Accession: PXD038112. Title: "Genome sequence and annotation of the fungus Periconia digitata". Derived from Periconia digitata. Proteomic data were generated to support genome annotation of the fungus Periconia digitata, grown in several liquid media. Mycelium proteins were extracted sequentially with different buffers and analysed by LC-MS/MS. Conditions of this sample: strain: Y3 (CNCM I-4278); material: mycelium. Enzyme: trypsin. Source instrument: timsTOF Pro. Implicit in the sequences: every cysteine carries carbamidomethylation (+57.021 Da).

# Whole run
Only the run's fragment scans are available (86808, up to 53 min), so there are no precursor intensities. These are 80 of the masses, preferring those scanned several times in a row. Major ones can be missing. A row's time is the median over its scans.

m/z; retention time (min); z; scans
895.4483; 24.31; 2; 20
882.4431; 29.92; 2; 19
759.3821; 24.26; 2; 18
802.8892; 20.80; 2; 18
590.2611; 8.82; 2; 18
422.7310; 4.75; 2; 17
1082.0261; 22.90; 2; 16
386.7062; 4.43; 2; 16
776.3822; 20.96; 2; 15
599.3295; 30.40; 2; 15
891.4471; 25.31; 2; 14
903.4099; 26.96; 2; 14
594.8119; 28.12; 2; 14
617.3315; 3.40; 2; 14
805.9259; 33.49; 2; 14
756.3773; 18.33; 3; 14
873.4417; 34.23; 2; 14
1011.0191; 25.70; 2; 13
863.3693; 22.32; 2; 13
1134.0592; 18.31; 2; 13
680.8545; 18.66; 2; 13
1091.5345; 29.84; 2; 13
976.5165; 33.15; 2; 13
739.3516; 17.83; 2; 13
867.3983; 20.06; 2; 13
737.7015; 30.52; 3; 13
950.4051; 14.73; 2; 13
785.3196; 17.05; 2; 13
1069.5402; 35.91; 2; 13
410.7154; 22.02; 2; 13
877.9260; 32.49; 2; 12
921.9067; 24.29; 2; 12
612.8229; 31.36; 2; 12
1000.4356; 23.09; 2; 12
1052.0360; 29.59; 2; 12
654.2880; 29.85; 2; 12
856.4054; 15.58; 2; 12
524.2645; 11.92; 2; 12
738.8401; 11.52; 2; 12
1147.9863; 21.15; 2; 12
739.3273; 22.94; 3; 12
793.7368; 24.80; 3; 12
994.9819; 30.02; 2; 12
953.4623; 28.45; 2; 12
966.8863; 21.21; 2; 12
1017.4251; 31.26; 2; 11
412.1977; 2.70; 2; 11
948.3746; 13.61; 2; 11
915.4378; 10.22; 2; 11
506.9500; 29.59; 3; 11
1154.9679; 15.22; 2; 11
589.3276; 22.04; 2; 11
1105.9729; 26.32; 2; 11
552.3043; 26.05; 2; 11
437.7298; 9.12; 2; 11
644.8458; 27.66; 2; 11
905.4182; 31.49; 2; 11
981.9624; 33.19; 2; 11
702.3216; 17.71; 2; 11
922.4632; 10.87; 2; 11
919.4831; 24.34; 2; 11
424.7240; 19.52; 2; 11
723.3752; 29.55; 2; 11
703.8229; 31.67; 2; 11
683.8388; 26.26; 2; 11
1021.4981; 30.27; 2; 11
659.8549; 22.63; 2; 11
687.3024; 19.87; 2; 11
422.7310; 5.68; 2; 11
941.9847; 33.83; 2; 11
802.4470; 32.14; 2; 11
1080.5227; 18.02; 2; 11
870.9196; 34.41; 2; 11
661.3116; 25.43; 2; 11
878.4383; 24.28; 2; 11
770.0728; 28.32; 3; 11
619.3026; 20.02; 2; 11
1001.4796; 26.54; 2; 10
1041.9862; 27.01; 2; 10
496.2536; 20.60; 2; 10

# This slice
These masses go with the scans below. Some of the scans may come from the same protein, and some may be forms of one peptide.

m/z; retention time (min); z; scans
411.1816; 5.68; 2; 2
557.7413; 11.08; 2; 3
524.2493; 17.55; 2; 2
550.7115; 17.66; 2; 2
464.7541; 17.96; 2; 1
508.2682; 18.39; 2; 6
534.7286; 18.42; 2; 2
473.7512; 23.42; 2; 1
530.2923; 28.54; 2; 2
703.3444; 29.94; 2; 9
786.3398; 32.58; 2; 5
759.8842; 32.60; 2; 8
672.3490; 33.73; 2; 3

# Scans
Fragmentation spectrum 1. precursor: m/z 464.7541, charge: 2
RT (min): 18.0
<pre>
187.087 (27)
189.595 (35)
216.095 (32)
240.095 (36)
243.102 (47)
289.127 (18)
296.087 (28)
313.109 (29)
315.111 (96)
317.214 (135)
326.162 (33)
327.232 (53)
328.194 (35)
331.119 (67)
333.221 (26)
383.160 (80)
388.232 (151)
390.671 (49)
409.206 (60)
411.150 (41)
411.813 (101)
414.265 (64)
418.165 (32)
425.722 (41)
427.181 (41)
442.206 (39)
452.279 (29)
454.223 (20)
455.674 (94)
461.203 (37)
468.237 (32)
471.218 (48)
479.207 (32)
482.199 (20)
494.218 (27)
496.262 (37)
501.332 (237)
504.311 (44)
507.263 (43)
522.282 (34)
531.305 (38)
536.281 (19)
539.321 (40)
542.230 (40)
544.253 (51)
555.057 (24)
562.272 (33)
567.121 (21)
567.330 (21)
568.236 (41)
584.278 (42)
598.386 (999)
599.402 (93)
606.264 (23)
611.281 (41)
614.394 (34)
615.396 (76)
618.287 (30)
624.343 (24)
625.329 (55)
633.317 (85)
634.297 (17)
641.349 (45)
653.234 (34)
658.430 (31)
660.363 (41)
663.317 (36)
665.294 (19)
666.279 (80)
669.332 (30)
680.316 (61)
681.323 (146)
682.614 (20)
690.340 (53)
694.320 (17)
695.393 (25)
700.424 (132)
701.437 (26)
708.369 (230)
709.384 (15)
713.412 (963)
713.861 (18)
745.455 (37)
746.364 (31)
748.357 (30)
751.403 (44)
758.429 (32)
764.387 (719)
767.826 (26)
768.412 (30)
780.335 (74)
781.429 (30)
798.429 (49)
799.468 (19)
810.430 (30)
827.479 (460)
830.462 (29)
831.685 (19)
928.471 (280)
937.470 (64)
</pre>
Marked peaks: 317.214 (y_3 +GLK); 501.332 (y_5 +IA); 598.386 (y_6 +P); 713.412 (y_7 +D); 216.095 (b_2 +TN); 331.119 (b_3 +D); 695.393 (y_7-18); 810.430 (y_8-17); 313.109 (b_3-18); 411.150 (b_4-17); 764.387 (b_8-18); 452.279 (int(PIAGL))
Candidates:
#1 TNDPIAGLK: 0.98

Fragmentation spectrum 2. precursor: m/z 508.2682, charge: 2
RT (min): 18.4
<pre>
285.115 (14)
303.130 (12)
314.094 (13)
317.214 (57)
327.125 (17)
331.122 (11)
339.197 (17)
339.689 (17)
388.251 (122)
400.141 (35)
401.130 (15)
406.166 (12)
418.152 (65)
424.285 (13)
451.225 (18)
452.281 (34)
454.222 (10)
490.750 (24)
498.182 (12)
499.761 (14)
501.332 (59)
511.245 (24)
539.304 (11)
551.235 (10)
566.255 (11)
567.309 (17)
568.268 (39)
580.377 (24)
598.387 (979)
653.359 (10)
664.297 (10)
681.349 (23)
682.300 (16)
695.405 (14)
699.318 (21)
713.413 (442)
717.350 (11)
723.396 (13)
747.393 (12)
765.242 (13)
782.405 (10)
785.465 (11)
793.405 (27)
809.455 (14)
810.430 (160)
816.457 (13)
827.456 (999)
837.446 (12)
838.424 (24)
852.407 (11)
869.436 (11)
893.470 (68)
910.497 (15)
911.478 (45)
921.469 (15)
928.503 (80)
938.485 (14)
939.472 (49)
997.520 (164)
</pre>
Relative to scan 1, the neutral mass is about 87.03 Da heavier. Shared peaks include scan 1's y_3, y_5, y_6 and y_7. Moved by the same mass: that scan's b_2 to 303.130 (b_3 here), b_3 to 418.152 (b_4 here).
Marked peaks: 317.214 (y_3 +GLK); 388.251 (y_4 +A); 501.332 (y_5 +I); 598.387 (y_6 +P); 713.413 (y_7 +D); 827.456 (y_8 +N); 928.503 (y_9 +T); 303.130 (b_3 +STN); 418.152 (b_4 +D); 699.318 (b_7 +PIA); 869.436 (b_9 +GL); 695.405 (y_7-18); 809.455 (y_8-18); 810.430 (y_8-17); 910.497 (y_9-18); 911.478 (y_9-17); 285.115 (b_3-18); 400.141 (b_4-18); 401.130 (b_4-17); 498.182 (b_5-17); 682.300 (b_7-17); 852.407 (b_9-17); 499.761 (precursor-17^2); 327.125 (int(NDP)); 331.122 (int(TND)); 339.197 (int(PIAG)); 452.281 (int(PIAGL))
Candidates:
#1 STNDPIAGLK: 0.99

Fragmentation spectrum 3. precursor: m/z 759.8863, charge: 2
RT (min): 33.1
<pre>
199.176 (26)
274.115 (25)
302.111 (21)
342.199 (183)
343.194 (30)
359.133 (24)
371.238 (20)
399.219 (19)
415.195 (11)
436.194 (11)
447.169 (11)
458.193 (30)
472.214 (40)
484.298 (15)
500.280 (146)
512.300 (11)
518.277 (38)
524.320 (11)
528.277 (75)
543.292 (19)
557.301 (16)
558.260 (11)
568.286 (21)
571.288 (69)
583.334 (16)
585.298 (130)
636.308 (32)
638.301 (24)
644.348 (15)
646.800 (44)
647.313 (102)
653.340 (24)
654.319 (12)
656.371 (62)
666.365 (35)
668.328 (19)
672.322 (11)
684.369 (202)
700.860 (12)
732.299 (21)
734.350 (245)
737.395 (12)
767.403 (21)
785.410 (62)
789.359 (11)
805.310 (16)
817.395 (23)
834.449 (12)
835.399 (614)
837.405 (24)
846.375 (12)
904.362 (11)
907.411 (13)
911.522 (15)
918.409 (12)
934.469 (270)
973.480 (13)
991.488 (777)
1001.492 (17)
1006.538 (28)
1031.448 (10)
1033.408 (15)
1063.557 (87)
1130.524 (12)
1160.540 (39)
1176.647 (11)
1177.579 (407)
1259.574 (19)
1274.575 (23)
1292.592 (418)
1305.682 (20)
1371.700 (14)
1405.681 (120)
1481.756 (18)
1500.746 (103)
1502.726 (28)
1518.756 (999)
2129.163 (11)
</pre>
Marked peaks: 518.277 (y_4); 647.313 (y_5 +E); 734.350 (y_6 +S); 835.399 (y_7 +T); 934.469 (y_8 +V); 991.488 (y_9 +G); 1177.579 (y_10 +W); 1292.592 (y_11 +D); 646.800 (y_11^2); 1405.681 (y_12 +L); 342.199 (b_3 +LLD); 528.277 (b_4 +W); 585.298 (b_5 +G); 684.369 (b_6 +V); 785.410 (b_7 +T); 1001.492 (b_9 +SE); 1130.524 (b_10 +E); 1259.574 (b_11 +E); 817.395 (y_7-18); 973.480 (y_9-18); 1160.540 (y_10-17); 1274.575 (y_11-18); 666.365 (b_6-18); 767.403 (b_7-18); 199.176 (a_2); 500.280 (a_4); 557.301 (a_5); 656.371 (a_6); 1518.756 (precursor); 274.115 (int(DW-28)); 302.111 (int(DW)); 359.133 (int(DWG)); 415.195 (int(LDW)); 447.169 (int(TSEE)); 472.214 (int(LDWG))
Candidates:
#1 LLDWGVTSEEELK: 0.99
Apparently also in the isolation window: VIELGATVVSLSDSK (2+, m/z 759.42): 834.449 (y_8); 1006.538 (y_10); 1063.557 (y_11); 1176.647 (y_12); 1305.682 (y_13)

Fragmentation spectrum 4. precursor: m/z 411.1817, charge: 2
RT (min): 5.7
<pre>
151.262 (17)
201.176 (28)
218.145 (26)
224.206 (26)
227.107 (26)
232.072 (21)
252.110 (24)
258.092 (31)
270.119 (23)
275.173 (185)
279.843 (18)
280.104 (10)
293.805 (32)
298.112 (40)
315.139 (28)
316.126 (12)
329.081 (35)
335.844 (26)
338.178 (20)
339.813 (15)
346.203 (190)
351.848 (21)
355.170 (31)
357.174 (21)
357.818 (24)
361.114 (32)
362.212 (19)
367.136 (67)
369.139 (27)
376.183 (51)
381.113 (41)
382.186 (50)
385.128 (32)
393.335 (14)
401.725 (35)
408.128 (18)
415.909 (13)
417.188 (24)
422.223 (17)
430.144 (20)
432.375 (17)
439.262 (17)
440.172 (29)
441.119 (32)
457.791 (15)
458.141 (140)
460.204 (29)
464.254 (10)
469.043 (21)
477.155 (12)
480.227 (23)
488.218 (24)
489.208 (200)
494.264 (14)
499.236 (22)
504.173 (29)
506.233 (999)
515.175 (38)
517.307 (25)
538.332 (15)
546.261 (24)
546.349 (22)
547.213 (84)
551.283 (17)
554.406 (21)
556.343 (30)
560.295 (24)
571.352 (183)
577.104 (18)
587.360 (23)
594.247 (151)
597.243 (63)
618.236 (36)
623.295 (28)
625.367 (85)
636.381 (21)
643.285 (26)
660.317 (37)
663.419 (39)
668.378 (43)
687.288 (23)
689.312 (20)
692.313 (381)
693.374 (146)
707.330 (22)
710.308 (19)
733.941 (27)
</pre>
Marked peaks: 275.173 (y_3 +AGK); 346.203 (y_4 +A); 506.233 (y_5 +C); 692.313 (y_6 +W); 316.126 (b_2 +EW); 618.236 (b_5 +CAA); 489.208 (y_5-17); 298.112 (b_2-18); 458.141 (b_3-18); 232.072 (int(CA))
Candidates:
#1 EWCAAGK: 0.98

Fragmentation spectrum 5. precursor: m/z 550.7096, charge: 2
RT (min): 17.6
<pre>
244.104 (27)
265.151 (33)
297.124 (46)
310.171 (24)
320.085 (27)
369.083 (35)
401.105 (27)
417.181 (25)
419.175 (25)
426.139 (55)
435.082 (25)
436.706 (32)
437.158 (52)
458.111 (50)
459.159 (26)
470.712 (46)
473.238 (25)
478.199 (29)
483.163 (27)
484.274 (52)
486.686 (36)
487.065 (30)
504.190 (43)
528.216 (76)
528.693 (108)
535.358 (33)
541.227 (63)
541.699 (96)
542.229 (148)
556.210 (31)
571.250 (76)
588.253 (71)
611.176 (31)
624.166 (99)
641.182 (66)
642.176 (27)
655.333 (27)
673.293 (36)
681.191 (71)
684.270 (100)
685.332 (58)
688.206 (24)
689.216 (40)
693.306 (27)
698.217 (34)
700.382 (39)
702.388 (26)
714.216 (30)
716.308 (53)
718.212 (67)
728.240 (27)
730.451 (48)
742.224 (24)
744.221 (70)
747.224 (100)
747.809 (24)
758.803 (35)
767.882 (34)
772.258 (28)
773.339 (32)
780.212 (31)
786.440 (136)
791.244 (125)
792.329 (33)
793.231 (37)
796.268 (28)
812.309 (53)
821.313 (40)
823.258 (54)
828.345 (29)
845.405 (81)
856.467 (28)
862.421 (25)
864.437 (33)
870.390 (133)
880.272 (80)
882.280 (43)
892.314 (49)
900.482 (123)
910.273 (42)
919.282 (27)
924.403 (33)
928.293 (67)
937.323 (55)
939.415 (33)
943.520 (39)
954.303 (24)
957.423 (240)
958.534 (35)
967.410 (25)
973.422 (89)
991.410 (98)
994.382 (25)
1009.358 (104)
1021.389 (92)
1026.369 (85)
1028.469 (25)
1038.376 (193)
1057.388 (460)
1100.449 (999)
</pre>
Marked peaks: 310.171 (y_2 +YK); 473.238 (y_3 +Y); 641.182 (y_4 +D(fe)); 742.224 (y_5 +T); 791.244 (b_7); 954.303 (b_8 +Y); 541.699 (precursor-18^2)
Candidates:
#1 SSALTDYYK plus an iron(III) ion in place of three protons (+52.911 Da), site not determined: 0.30
#2 none of these: 0.70

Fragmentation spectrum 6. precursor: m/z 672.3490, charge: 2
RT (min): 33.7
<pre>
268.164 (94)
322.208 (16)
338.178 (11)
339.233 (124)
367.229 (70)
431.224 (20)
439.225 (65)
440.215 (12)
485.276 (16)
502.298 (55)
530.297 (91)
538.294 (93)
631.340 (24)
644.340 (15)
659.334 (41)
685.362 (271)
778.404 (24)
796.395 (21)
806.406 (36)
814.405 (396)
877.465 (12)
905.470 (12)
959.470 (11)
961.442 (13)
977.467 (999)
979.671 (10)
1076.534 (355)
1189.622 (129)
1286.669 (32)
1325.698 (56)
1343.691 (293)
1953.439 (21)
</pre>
Marked peaks: 338.178 (y_2 +YR); 439.225 (y_3 +T); 538.294 (y_4 +V); 685.362 (y_5 +F); 814.405 (y_6 +E); 977.467 (y_7 +Y); 1076.534 (y_8 +V); 1189.622 (y_9 +L); 1286.669 (y_10 +P); 268.164 (b_3 +GPL); 367.229 (b_4 +V); 530.297 (b_5 +Y); 659.334 (b_6 +E); 806.406 (b_7 +F); 905.470 (b_8 +V); 796.395 (y_6-18); 502.298 (a_5); 631.340 (a_6); 778.404 (a_7); 1343.691 (precursor)
Candidates:
#1 GPLVYEFVTYR: 0.99

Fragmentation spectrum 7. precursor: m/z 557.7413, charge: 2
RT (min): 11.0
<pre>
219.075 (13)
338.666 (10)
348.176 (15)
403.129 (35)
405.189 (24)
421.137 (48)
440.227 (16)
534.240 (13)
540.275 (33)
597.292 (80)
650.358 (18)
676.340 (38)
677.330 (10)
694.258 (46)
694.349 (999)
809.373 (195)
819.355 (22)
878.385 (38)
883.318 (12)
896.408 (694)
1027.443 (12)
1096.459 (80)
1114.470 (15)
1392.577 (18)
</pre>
Marked peaks: 540.275 (y_4); 597.292 (y_5 +G); 694.349 (y_6 +P); 809.373 (y_7 +D); 405.189 (y_7^2); 896.408 (y_8 +S); 1027.443 (y_9 +M); 219.075 (b_2 +SM); 421.137 (b_4 +SD); 676.340 (y_6-18); 677.330 (y_6-17); 878.385 (y_8-18); 403.129 (b_4-18); 1114.470 (precursor)
Candidates:
#1 SMSDPGTTYR: 0.99

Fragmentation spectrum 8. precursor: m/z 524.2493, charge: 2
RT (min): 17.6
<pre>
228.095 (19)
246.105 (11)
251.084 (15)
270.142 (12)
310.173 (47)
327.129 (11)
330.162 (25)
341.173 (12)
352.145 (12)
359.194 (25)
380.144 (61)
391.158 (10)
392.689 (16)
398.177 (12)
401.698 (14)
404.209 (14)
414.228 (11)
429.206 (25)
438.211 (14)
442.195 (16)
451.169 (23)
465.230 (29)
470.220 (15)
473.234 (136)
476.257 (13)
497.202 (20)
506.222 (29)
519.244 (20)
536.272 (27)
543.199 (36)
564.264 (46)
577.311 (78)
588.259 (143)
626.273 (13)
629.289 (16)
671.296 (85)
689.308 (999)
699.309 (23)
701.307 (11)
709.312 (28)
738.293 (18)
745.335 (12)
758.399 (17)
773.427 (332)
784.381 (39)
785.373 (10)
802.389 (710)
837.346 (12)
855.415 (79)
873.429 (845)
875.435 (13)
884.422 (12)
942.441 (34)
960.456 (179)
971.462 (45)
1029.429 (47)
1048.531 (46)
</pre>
Marked peaks: 310.173 (y_2 +YK); 473.234 (y_3 +Y); 588.259 (y_4 +D); 689.308 (y_5 +T); 802.389 (y_6 +L); 401.698 (y_6^2); 873.429 (y_7 +A); 960.456 (y_8 +S); 246.105 (b_3 +SSA); 671.296 (y_5-18); 784.381 (y_6-18); 392.689 (y_6-18^2); 855.415 (y_7-18); 942.441 (y_8-18); 228.095 (b_3-18); 327.129 (int(YY)); 330.162 (int(LTD)); 380.144 (int(TDY)); 543.199 (int(TDYY))
Candidates:
#1 SSALTDYYK: 0.99

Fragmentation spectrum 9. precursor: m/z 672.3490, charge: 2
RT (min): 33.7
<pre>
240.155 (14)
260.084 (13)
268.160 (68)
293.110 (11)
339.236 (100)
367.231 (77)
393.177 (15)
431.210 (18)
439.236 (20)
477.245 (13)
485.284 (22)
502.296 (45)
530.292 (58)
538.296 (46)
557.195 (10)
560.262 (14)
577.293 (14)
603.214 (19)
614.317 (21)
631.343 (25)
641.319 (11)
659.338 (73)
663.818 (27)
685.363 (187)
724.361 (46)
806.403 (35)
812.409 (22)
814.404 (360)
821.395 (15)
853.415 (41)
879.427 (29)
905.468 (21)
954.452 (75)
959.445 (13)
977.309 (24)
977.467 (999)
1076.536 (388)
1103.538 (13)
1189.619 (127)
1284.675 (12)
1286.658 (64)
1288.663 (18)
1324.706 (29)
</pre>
Same precursor as scan 6 and at about the same time. Recurring here: that scan's b_8, y_4, y_5, y_6, y_7, y_8, y_9 and y_10.
Marked peaks: 538.296 (y_4); 685.363 (y_5 +F); 814.404 (y_6 +E); 977.467 (y_7 +Y); 1076.536 (y_8 +V); 1189.619 (y_9 +L); 1286.658 (y_10 +P); 367.231 (b_4); 530.292 (b_5 +Y); 659.338 (b_6 +E); 806.403 (b_7 +F); 905.468 (b_8 +V); 641.319 (b_6-18); 339.236 (a_4); 502.296 (a_5); 631.343 (a_6); 293.110 (int(YE))
Candidates:
#1 GPLVYEFVTYR: 0.99
Apparently also in the isolation window: SGDMTEFLADMK (2+, m/z 672.79): 260.084 (b_3); 393.177 (y_3); 724.361 (y_6); 954.452 (y_8)

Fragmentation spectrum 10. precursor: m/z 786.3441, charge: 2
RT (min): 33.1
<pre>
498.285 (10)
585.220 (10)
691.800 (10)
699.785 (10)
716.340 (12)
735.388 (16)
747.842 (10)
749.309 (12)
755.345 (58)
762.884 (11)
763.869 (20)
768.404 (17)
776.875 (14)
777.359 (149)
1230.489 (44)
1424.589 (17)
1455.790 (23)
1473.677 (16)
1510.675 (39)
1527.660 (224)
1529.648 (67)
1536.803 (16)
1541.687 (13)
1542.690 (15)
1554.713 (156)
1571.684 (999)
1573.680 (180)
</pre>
Marked peaks: 1230.489 (y_10); 1571.684 (precursor)
Candidates:
#1 LLDWGVTSEEELK plus an iron(III) ion in place of three protons (+52.911 Da), site not determined: 0.40
#2 none of these: 0.60

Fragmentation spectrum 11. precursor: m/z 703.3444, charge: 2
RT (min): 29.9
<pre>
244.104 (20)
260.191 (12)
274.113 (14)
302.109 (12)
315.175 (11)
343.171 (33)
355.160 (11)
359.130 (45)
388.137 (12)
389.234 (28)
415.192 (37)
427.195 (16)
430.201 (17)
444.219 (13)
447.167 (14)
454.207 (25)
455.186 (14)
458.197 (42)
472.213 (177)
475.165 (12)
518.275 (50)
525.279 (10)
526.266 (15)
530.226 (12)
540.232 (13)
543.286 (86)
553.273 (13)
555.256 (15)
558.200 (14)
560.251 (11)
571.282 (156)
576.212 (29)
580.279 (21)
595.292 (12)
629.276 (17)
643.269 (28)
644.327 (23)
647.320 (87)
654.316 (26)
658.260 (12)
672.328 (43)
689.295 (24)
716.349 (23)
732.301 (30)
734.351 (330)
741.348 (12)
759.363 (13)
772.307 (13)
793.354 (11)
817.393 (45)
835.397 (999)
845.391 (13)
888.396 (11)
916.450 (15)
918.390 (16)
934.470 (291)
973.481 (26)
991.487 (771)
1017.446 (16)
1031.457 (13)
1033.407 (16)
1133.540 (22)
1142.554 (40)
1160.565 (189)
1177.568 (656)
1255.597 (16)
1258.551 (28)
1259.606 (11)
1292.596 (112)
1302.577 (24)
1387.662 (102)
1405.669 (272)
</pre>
Against scan 3, the neutral mass is about 113.08 Da lighter. Shared peaks include scan 3's y_4, y_5, y_6, y_7, y_8, y_9, y_10 and y_11. Moved by the same mass: that scan's b_4 to 415.192 (b_3 here), b_5 to 472.213 (b_4 here), b_6 to 571.282 (b_5 here), b_7 to 672.328 (b_6 here), b_9 to 888.396 (b_8 here).
Marked peaks: 260.191 (y_2 +LK); 389.234 (y_3 +E); 518.275 (y_4 +E); 647.320 (y_5 +E); 734.351 (y_6 +S); 835.397 (y_7 +T); 934.470 (y_8 +V); 991.487 (y_9 +G); 1177.568 (y_10 +W); 1292.596 (y_11 +D); 415.192 (b_3 +LDW); 472.213 (b_4 +G); 571.282 (b_5 +V); 672.328 (b_6 +T); 759.363 (b_7 +S); 888.396 (b_8 +E); 1017.446 (b_9 +E); 716.349 (y_6-18); 817.393 (y_7-18); 916.450 (y_8-18); 973.481 (y_9-18); 580.279 (y_10-18^2); 454.207 (b_4-18); 553.273 (b_5-18); 654.316 (b_6-18); 741.348 (b_7-18); 444.219 (a_4); 543.286 (a_5); 1405.669 (precursor); 244.104 (int(WG)); 302.109 (int(DW)); 343.171 (int(WGV)); 359.130 (int(DWG)); 447.167 (int(TSEE)); 458.197 (int(DWGV)); 475.165 (int(SEEE))
Candidates:
#1 LDWGVTSEEELK: 0.99

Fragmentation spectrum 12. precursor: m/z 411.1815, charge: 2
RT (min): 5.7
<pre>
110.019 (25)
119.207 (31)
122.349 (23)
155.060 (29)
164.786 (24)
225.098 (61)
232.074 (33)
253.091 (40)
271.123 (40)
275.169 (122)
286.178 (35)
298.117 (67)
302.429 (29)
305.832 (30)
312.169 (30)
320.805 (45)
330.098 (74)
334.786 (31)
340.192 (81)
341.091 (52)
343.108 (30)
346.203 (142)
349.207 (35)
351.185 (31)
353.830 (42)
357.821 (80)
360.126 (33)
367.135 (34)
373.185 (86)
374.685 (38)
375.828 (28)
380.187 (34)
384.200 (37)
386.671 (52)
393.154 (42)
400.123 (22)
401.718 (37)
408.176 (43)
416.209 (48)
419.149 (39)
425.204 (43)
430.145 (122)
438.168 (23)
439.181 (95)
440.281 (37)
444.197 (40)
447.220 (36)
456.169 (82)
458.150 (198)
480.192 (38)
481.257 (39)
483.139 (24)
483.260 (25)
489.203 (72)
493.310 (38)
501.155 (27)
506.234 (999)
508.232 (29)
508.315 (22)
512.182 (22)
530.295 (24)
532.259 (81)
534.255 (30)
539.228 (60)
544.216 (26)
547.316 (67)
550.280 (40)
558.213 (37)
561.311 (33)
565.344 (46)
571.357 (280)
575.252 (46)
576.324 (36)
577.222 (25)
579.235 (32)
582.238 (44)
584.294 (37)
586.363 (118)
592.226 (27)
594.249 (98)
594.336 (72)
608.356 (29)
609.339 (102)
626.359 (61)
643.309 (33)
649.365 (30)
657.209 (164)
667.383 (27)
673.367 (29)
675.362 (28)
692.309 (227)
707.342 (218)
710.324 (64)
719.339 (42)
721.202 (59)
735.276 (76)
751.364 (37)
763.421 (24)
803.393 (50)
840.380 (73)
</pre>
The same precursor as scan 4 and at about the same time. The peaks in common include scan 4's y_3, y_4, y_5 and y_6.
Marked peaks: 275.169 (y_3 +AGK); 346.203 (y_4 +A); 506.234 (y_5 +C); 692.309 (y_6 +W); 489.203 (y_5-17); 298.117 (b_2-18); 458.150 (b_3-18)
Candidates:
#1 EWCAAGK: 0.85
#2 none of these: 0.15

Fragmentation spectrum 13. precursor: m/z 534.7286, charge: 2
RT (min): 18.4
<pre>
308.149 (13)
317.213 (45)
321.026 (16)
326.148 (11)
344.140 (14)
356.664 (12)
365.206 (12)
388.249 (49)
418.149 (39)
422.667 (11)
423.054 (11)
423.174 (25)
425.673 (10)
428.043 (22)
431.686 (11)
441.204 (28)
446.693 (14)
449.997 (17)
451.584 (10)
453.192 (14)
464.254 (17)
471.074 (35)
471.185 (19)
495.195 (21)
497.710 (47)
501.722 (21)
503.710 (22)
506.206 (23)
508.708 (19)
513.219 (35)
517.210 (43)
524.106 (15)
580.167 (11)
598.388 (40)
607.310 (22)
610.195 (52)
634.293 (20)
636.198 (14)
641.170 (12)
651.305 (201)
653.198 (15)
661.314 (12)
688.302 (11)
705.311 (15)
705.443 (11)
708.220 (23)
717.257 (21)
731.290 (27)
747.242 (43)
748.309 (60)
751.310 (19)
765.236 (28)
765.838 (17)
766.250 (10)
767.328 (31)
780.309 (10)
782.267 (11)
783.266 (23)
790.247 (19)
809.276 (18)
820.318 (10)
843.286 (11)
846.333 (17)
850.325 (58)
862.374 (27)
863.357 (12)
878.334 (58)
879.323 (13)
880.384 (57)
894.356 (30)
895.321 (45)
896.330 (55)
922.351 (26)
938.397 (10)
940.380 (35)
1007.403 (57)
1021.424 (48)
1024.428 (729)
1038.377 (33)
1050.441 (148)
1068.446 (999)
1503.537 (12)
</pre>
Marked peaks: 317.213 (y_3 +GLK); 388.249 (y_4 +A); 598.388 (y_6 +PI); 880.384 (y_8 +ND(fe)); 471.074 (b_4); 809.276 (b_8); 922.351 (b_9 +L); 748.309 (y_7-18); 862.374 (y_8-18); 863.357 (y_8-17); 431.686 (y_8-18^2); 894.356 (a_9)
Candidates:
#1 STNDPIAGLK with an iron(III) ion in place of three protons (+52.911 Da); the site is not settled: 0.40
#2 none of these: 0.60

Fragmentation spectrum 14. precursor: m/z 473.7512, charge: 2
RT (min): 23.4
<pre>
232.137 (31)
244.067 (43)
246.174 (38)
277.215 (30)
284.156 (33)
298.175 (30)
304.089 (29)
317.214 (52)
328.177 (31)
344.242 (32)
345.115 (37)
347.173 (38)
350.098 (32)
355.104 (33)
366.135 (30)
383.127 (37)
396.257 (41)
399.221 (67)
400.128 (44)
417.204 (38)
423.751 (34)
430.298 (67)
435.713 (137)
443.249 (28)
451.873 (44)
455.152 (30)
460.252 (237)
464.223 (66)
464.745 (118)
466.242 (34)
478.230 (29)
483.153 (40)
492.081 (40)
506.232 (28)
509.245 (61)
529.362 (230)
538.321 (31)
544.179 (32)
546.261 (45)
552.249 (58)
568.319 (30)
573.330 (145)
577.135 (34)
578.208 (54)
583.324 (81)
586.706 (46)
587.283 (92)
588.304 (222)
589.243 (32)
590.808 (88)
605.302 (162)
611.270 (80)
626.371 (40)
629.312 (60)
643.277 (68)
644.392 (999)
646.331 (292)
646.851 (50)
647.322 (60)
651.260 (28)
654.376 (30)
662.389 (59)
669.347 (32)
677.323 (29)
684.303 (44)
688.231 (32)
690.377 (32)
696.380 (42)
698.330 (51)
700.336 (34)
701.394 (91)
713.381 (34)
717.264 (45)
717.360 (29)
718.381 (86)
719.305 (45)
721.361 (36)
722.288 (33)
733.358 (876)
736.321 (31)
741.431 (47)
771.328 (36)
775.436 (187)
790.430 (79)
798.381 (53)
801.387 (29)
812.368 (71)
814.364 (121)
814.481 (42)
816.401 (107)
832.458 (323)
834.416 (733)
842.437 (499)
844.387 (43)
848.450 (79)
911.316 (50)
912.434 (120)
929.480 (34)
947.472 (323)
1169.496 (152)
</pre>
Marked peaks: 246.174 (y_2 +VK); 317.214 (y_3 +A); 430.298 (y_4 +L); 529.362 (y_5 +V); 644.392 (y_6 +D); 775.436 (y_7 +M); 832.458 (y_8 +G); 626.371 (y_6-18); 400.128 (b_4-18); 684.303 (b_7-17); 464.745 (precursor-18^2); 399.221 (int(DVLA))
Candidates:
#1 NGMDVLAVK: 0.99

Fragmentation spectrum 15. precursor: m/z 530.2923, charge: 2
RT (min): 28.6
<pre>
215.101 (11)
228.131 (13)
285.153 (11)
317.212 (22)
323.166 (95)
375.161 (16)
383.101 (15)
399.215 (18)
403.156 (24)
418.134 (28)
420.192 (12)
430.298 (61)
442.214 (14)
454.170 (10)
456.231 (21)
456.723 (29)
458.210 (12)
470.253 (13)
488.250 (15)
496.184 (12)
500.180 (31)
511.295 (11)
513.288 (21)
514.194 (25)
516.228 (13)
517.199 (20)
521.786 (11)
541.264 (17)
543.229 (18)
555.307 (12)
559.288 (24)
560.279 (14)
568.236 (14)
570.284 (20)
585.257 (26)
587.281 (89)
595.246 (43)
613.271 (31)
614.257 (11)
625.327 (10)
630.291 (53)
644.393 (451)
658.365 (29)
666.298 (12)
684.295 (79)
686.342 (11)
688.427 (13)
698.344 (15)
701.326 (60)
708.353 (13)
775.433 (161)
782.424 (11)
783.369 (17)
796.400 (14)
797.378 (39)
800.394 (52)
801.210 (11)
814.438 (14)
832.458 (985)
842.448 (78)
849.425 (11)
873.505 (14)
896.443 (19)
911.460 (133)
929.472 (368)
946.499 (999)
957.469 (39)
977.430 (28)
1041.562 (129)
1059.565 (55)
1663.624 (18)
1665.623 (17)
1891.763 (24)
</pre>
Relative to scan 14, the neutral mass is about 113.08 Da heavier. Recurring here: that scan's y_3, y_4, y_6, y_7 and y_8.
Marked peaks: 317.212 (y_3 +AVK); 430.298 (y_4 +L); 644.393 (y_6 +DV); 775.433 (y_7 +M); 832.458 (y_8 +G); 946.499 (y_9 +N); 228.131 (b_2 +IN); 285.153 (b_3 +G); 630.291 (b_6 +MDV); 814.438 (y_8-18); 929.472 (y_9-17); 514.194 (b_5-17); 613.271 (b_6-17); 796.400 (b_8-18); 797.378 (b_8-17); 896.443 (b_9-17); 521.786 (precursor-17^2); 215.101 (int(DV)); 418.134 (int(NGMD))
Candidates:
#1 INGMDVLAVK: 0.99

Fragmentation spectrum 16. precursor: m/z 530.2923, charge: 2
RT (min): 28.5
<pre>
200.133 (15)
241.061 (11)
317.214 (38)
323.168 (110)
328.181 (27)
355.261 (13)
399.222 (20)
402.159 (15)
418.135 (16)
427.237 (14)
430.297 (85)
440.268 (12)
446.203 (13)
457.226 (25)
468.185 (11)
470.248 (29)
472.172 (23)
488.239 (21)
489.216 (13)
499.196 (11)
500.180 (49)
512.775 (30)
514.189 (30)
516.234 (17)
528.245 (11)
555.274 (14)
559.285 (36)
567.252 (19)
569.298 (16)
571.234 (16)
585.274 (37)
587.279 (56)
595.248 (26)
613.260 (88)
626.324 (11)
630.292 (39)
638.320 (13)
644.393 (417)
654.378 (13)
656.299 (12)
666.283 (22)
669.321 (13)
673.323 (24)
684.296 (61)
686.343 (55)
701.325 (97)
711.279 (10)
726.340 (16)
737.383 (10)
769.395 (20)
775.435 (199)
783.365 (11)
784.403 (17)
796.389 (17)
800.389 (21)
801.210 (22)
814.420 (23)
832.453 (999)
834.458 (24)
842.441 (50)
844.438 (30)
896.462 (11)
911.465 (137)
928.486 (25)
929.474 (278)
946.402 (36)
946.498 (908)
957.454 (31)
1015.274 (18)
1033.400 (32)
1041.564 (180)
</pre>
The same precursor as scan 15 and at about the same time. Shared peaks include scan 15's b_6, y_3, y_4, y_6, y_7, y_8 and y_9.
Marked peaks: 317.214 (y_3 +AVK); 430.297 (y_4 +L); 644.393 (y_6 +DV); 775.435 (y_7 +M); 832.453 (y_8 +G); 946.498 (y_9 +N); 630.292 (b_6); 814.420 (b_8 +LA); 928.486 (y_9-18); 929.474 (y_9-17); 514.189 (b_5-17); 613.260 (b_6-17); 726.340 (b_7-17); 796.389 (b_8-18); 896.462 (b_9-17); 399.222 (int(DVLA)); 418.135 (int(NGMD))
Candidates:
#1 INGMDVLAVK: 0.99

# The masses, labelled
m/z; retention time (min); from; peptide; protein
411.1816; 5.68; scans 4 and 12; EWCAAGK; Pyruvate dehydrogenase E1 component subunit alpha (A0A9W4UF00)
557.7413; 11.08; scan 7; SMSDPGTTYR; Pyruvate dehydrogenase E1 component subunit alpha (A0A9W4UF00)
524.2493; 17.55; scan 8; SSALTDYYK; Pyruvate dehydrogenase E1 component subunit alpha (A0A9W4UF00)
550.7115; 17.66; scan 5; SSALTDYYK and an iron(III) ion in place of three protons (+52.911 Da), position not fixed by the fragments (only a guess); Pyruvate dehydrogenase E1 component subunit alpha (A0A9W4UF00), if the peptide is right
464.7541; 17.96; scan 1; TNDPIAGLK; Pyruvate dehydrogenase E1 component subunit alpha (A0A9W4UF00)
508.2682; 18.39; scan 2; STNDPIAGLK; Pyruvate dehydrogenase E1 component subunit alpha (A0A9W4UF00)
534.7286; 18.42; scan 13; STNDPIAGLK, carrying an iron(III) ion in place of three protons (+52.911 Da) at an undetermined site (only a guess); Pyruvate dehydrogenase E1 component subunit alpha (A0A9W4UF00), if the peptide is right
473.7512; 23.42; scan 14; NGMDVLAVK; Pyruvate dehydrogenase E1 component subunit alpha (A0A9W4UF00)
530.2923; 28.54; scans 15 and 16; INGMDVLAVK; Pyruvate dehydrogenase E1 component subunit alpha (A0A9W4UF00)
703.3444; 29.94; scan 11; LDWGVTSEEELK; Pyruvate dehydrogenase E1 component subunit alpha (A0A9W4UF00)
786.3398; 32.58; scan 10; LLDWGVTSEEELK with an iron(III) ion in place of three protons (+52.911 Da); the site is not settled (only a guess); Pyruvate dehydrogenase E1 component subunit alpha (A0A9W4UF00), if the peptide is right
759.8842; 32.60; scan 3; LLDWGVTSEEELK; Pyruvate dehydrogenase E1 component subunit alpha (A0A9W4UF00)
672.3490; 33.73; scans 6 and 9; GPLVYEFVTYR; Pyruvate dehydrogenase E1 component subunit alpha (A0A9W4UF00)

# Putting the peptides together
- Scans 1, 2, 3, 4, 6, 7, 8, 9, 11, 12, 14, 15 and 16: 10 peptides of Pyruvate dehydrogenase E1 component subunit alpha (PDIGIT_LOCUS7555, A0A9W4UF00). These scans cover residues 249-257, 267-276, 284-301, 306-315, 325-334 and 337-349 of its 419 residues. Scans 5, 10 and 13 may belong here too.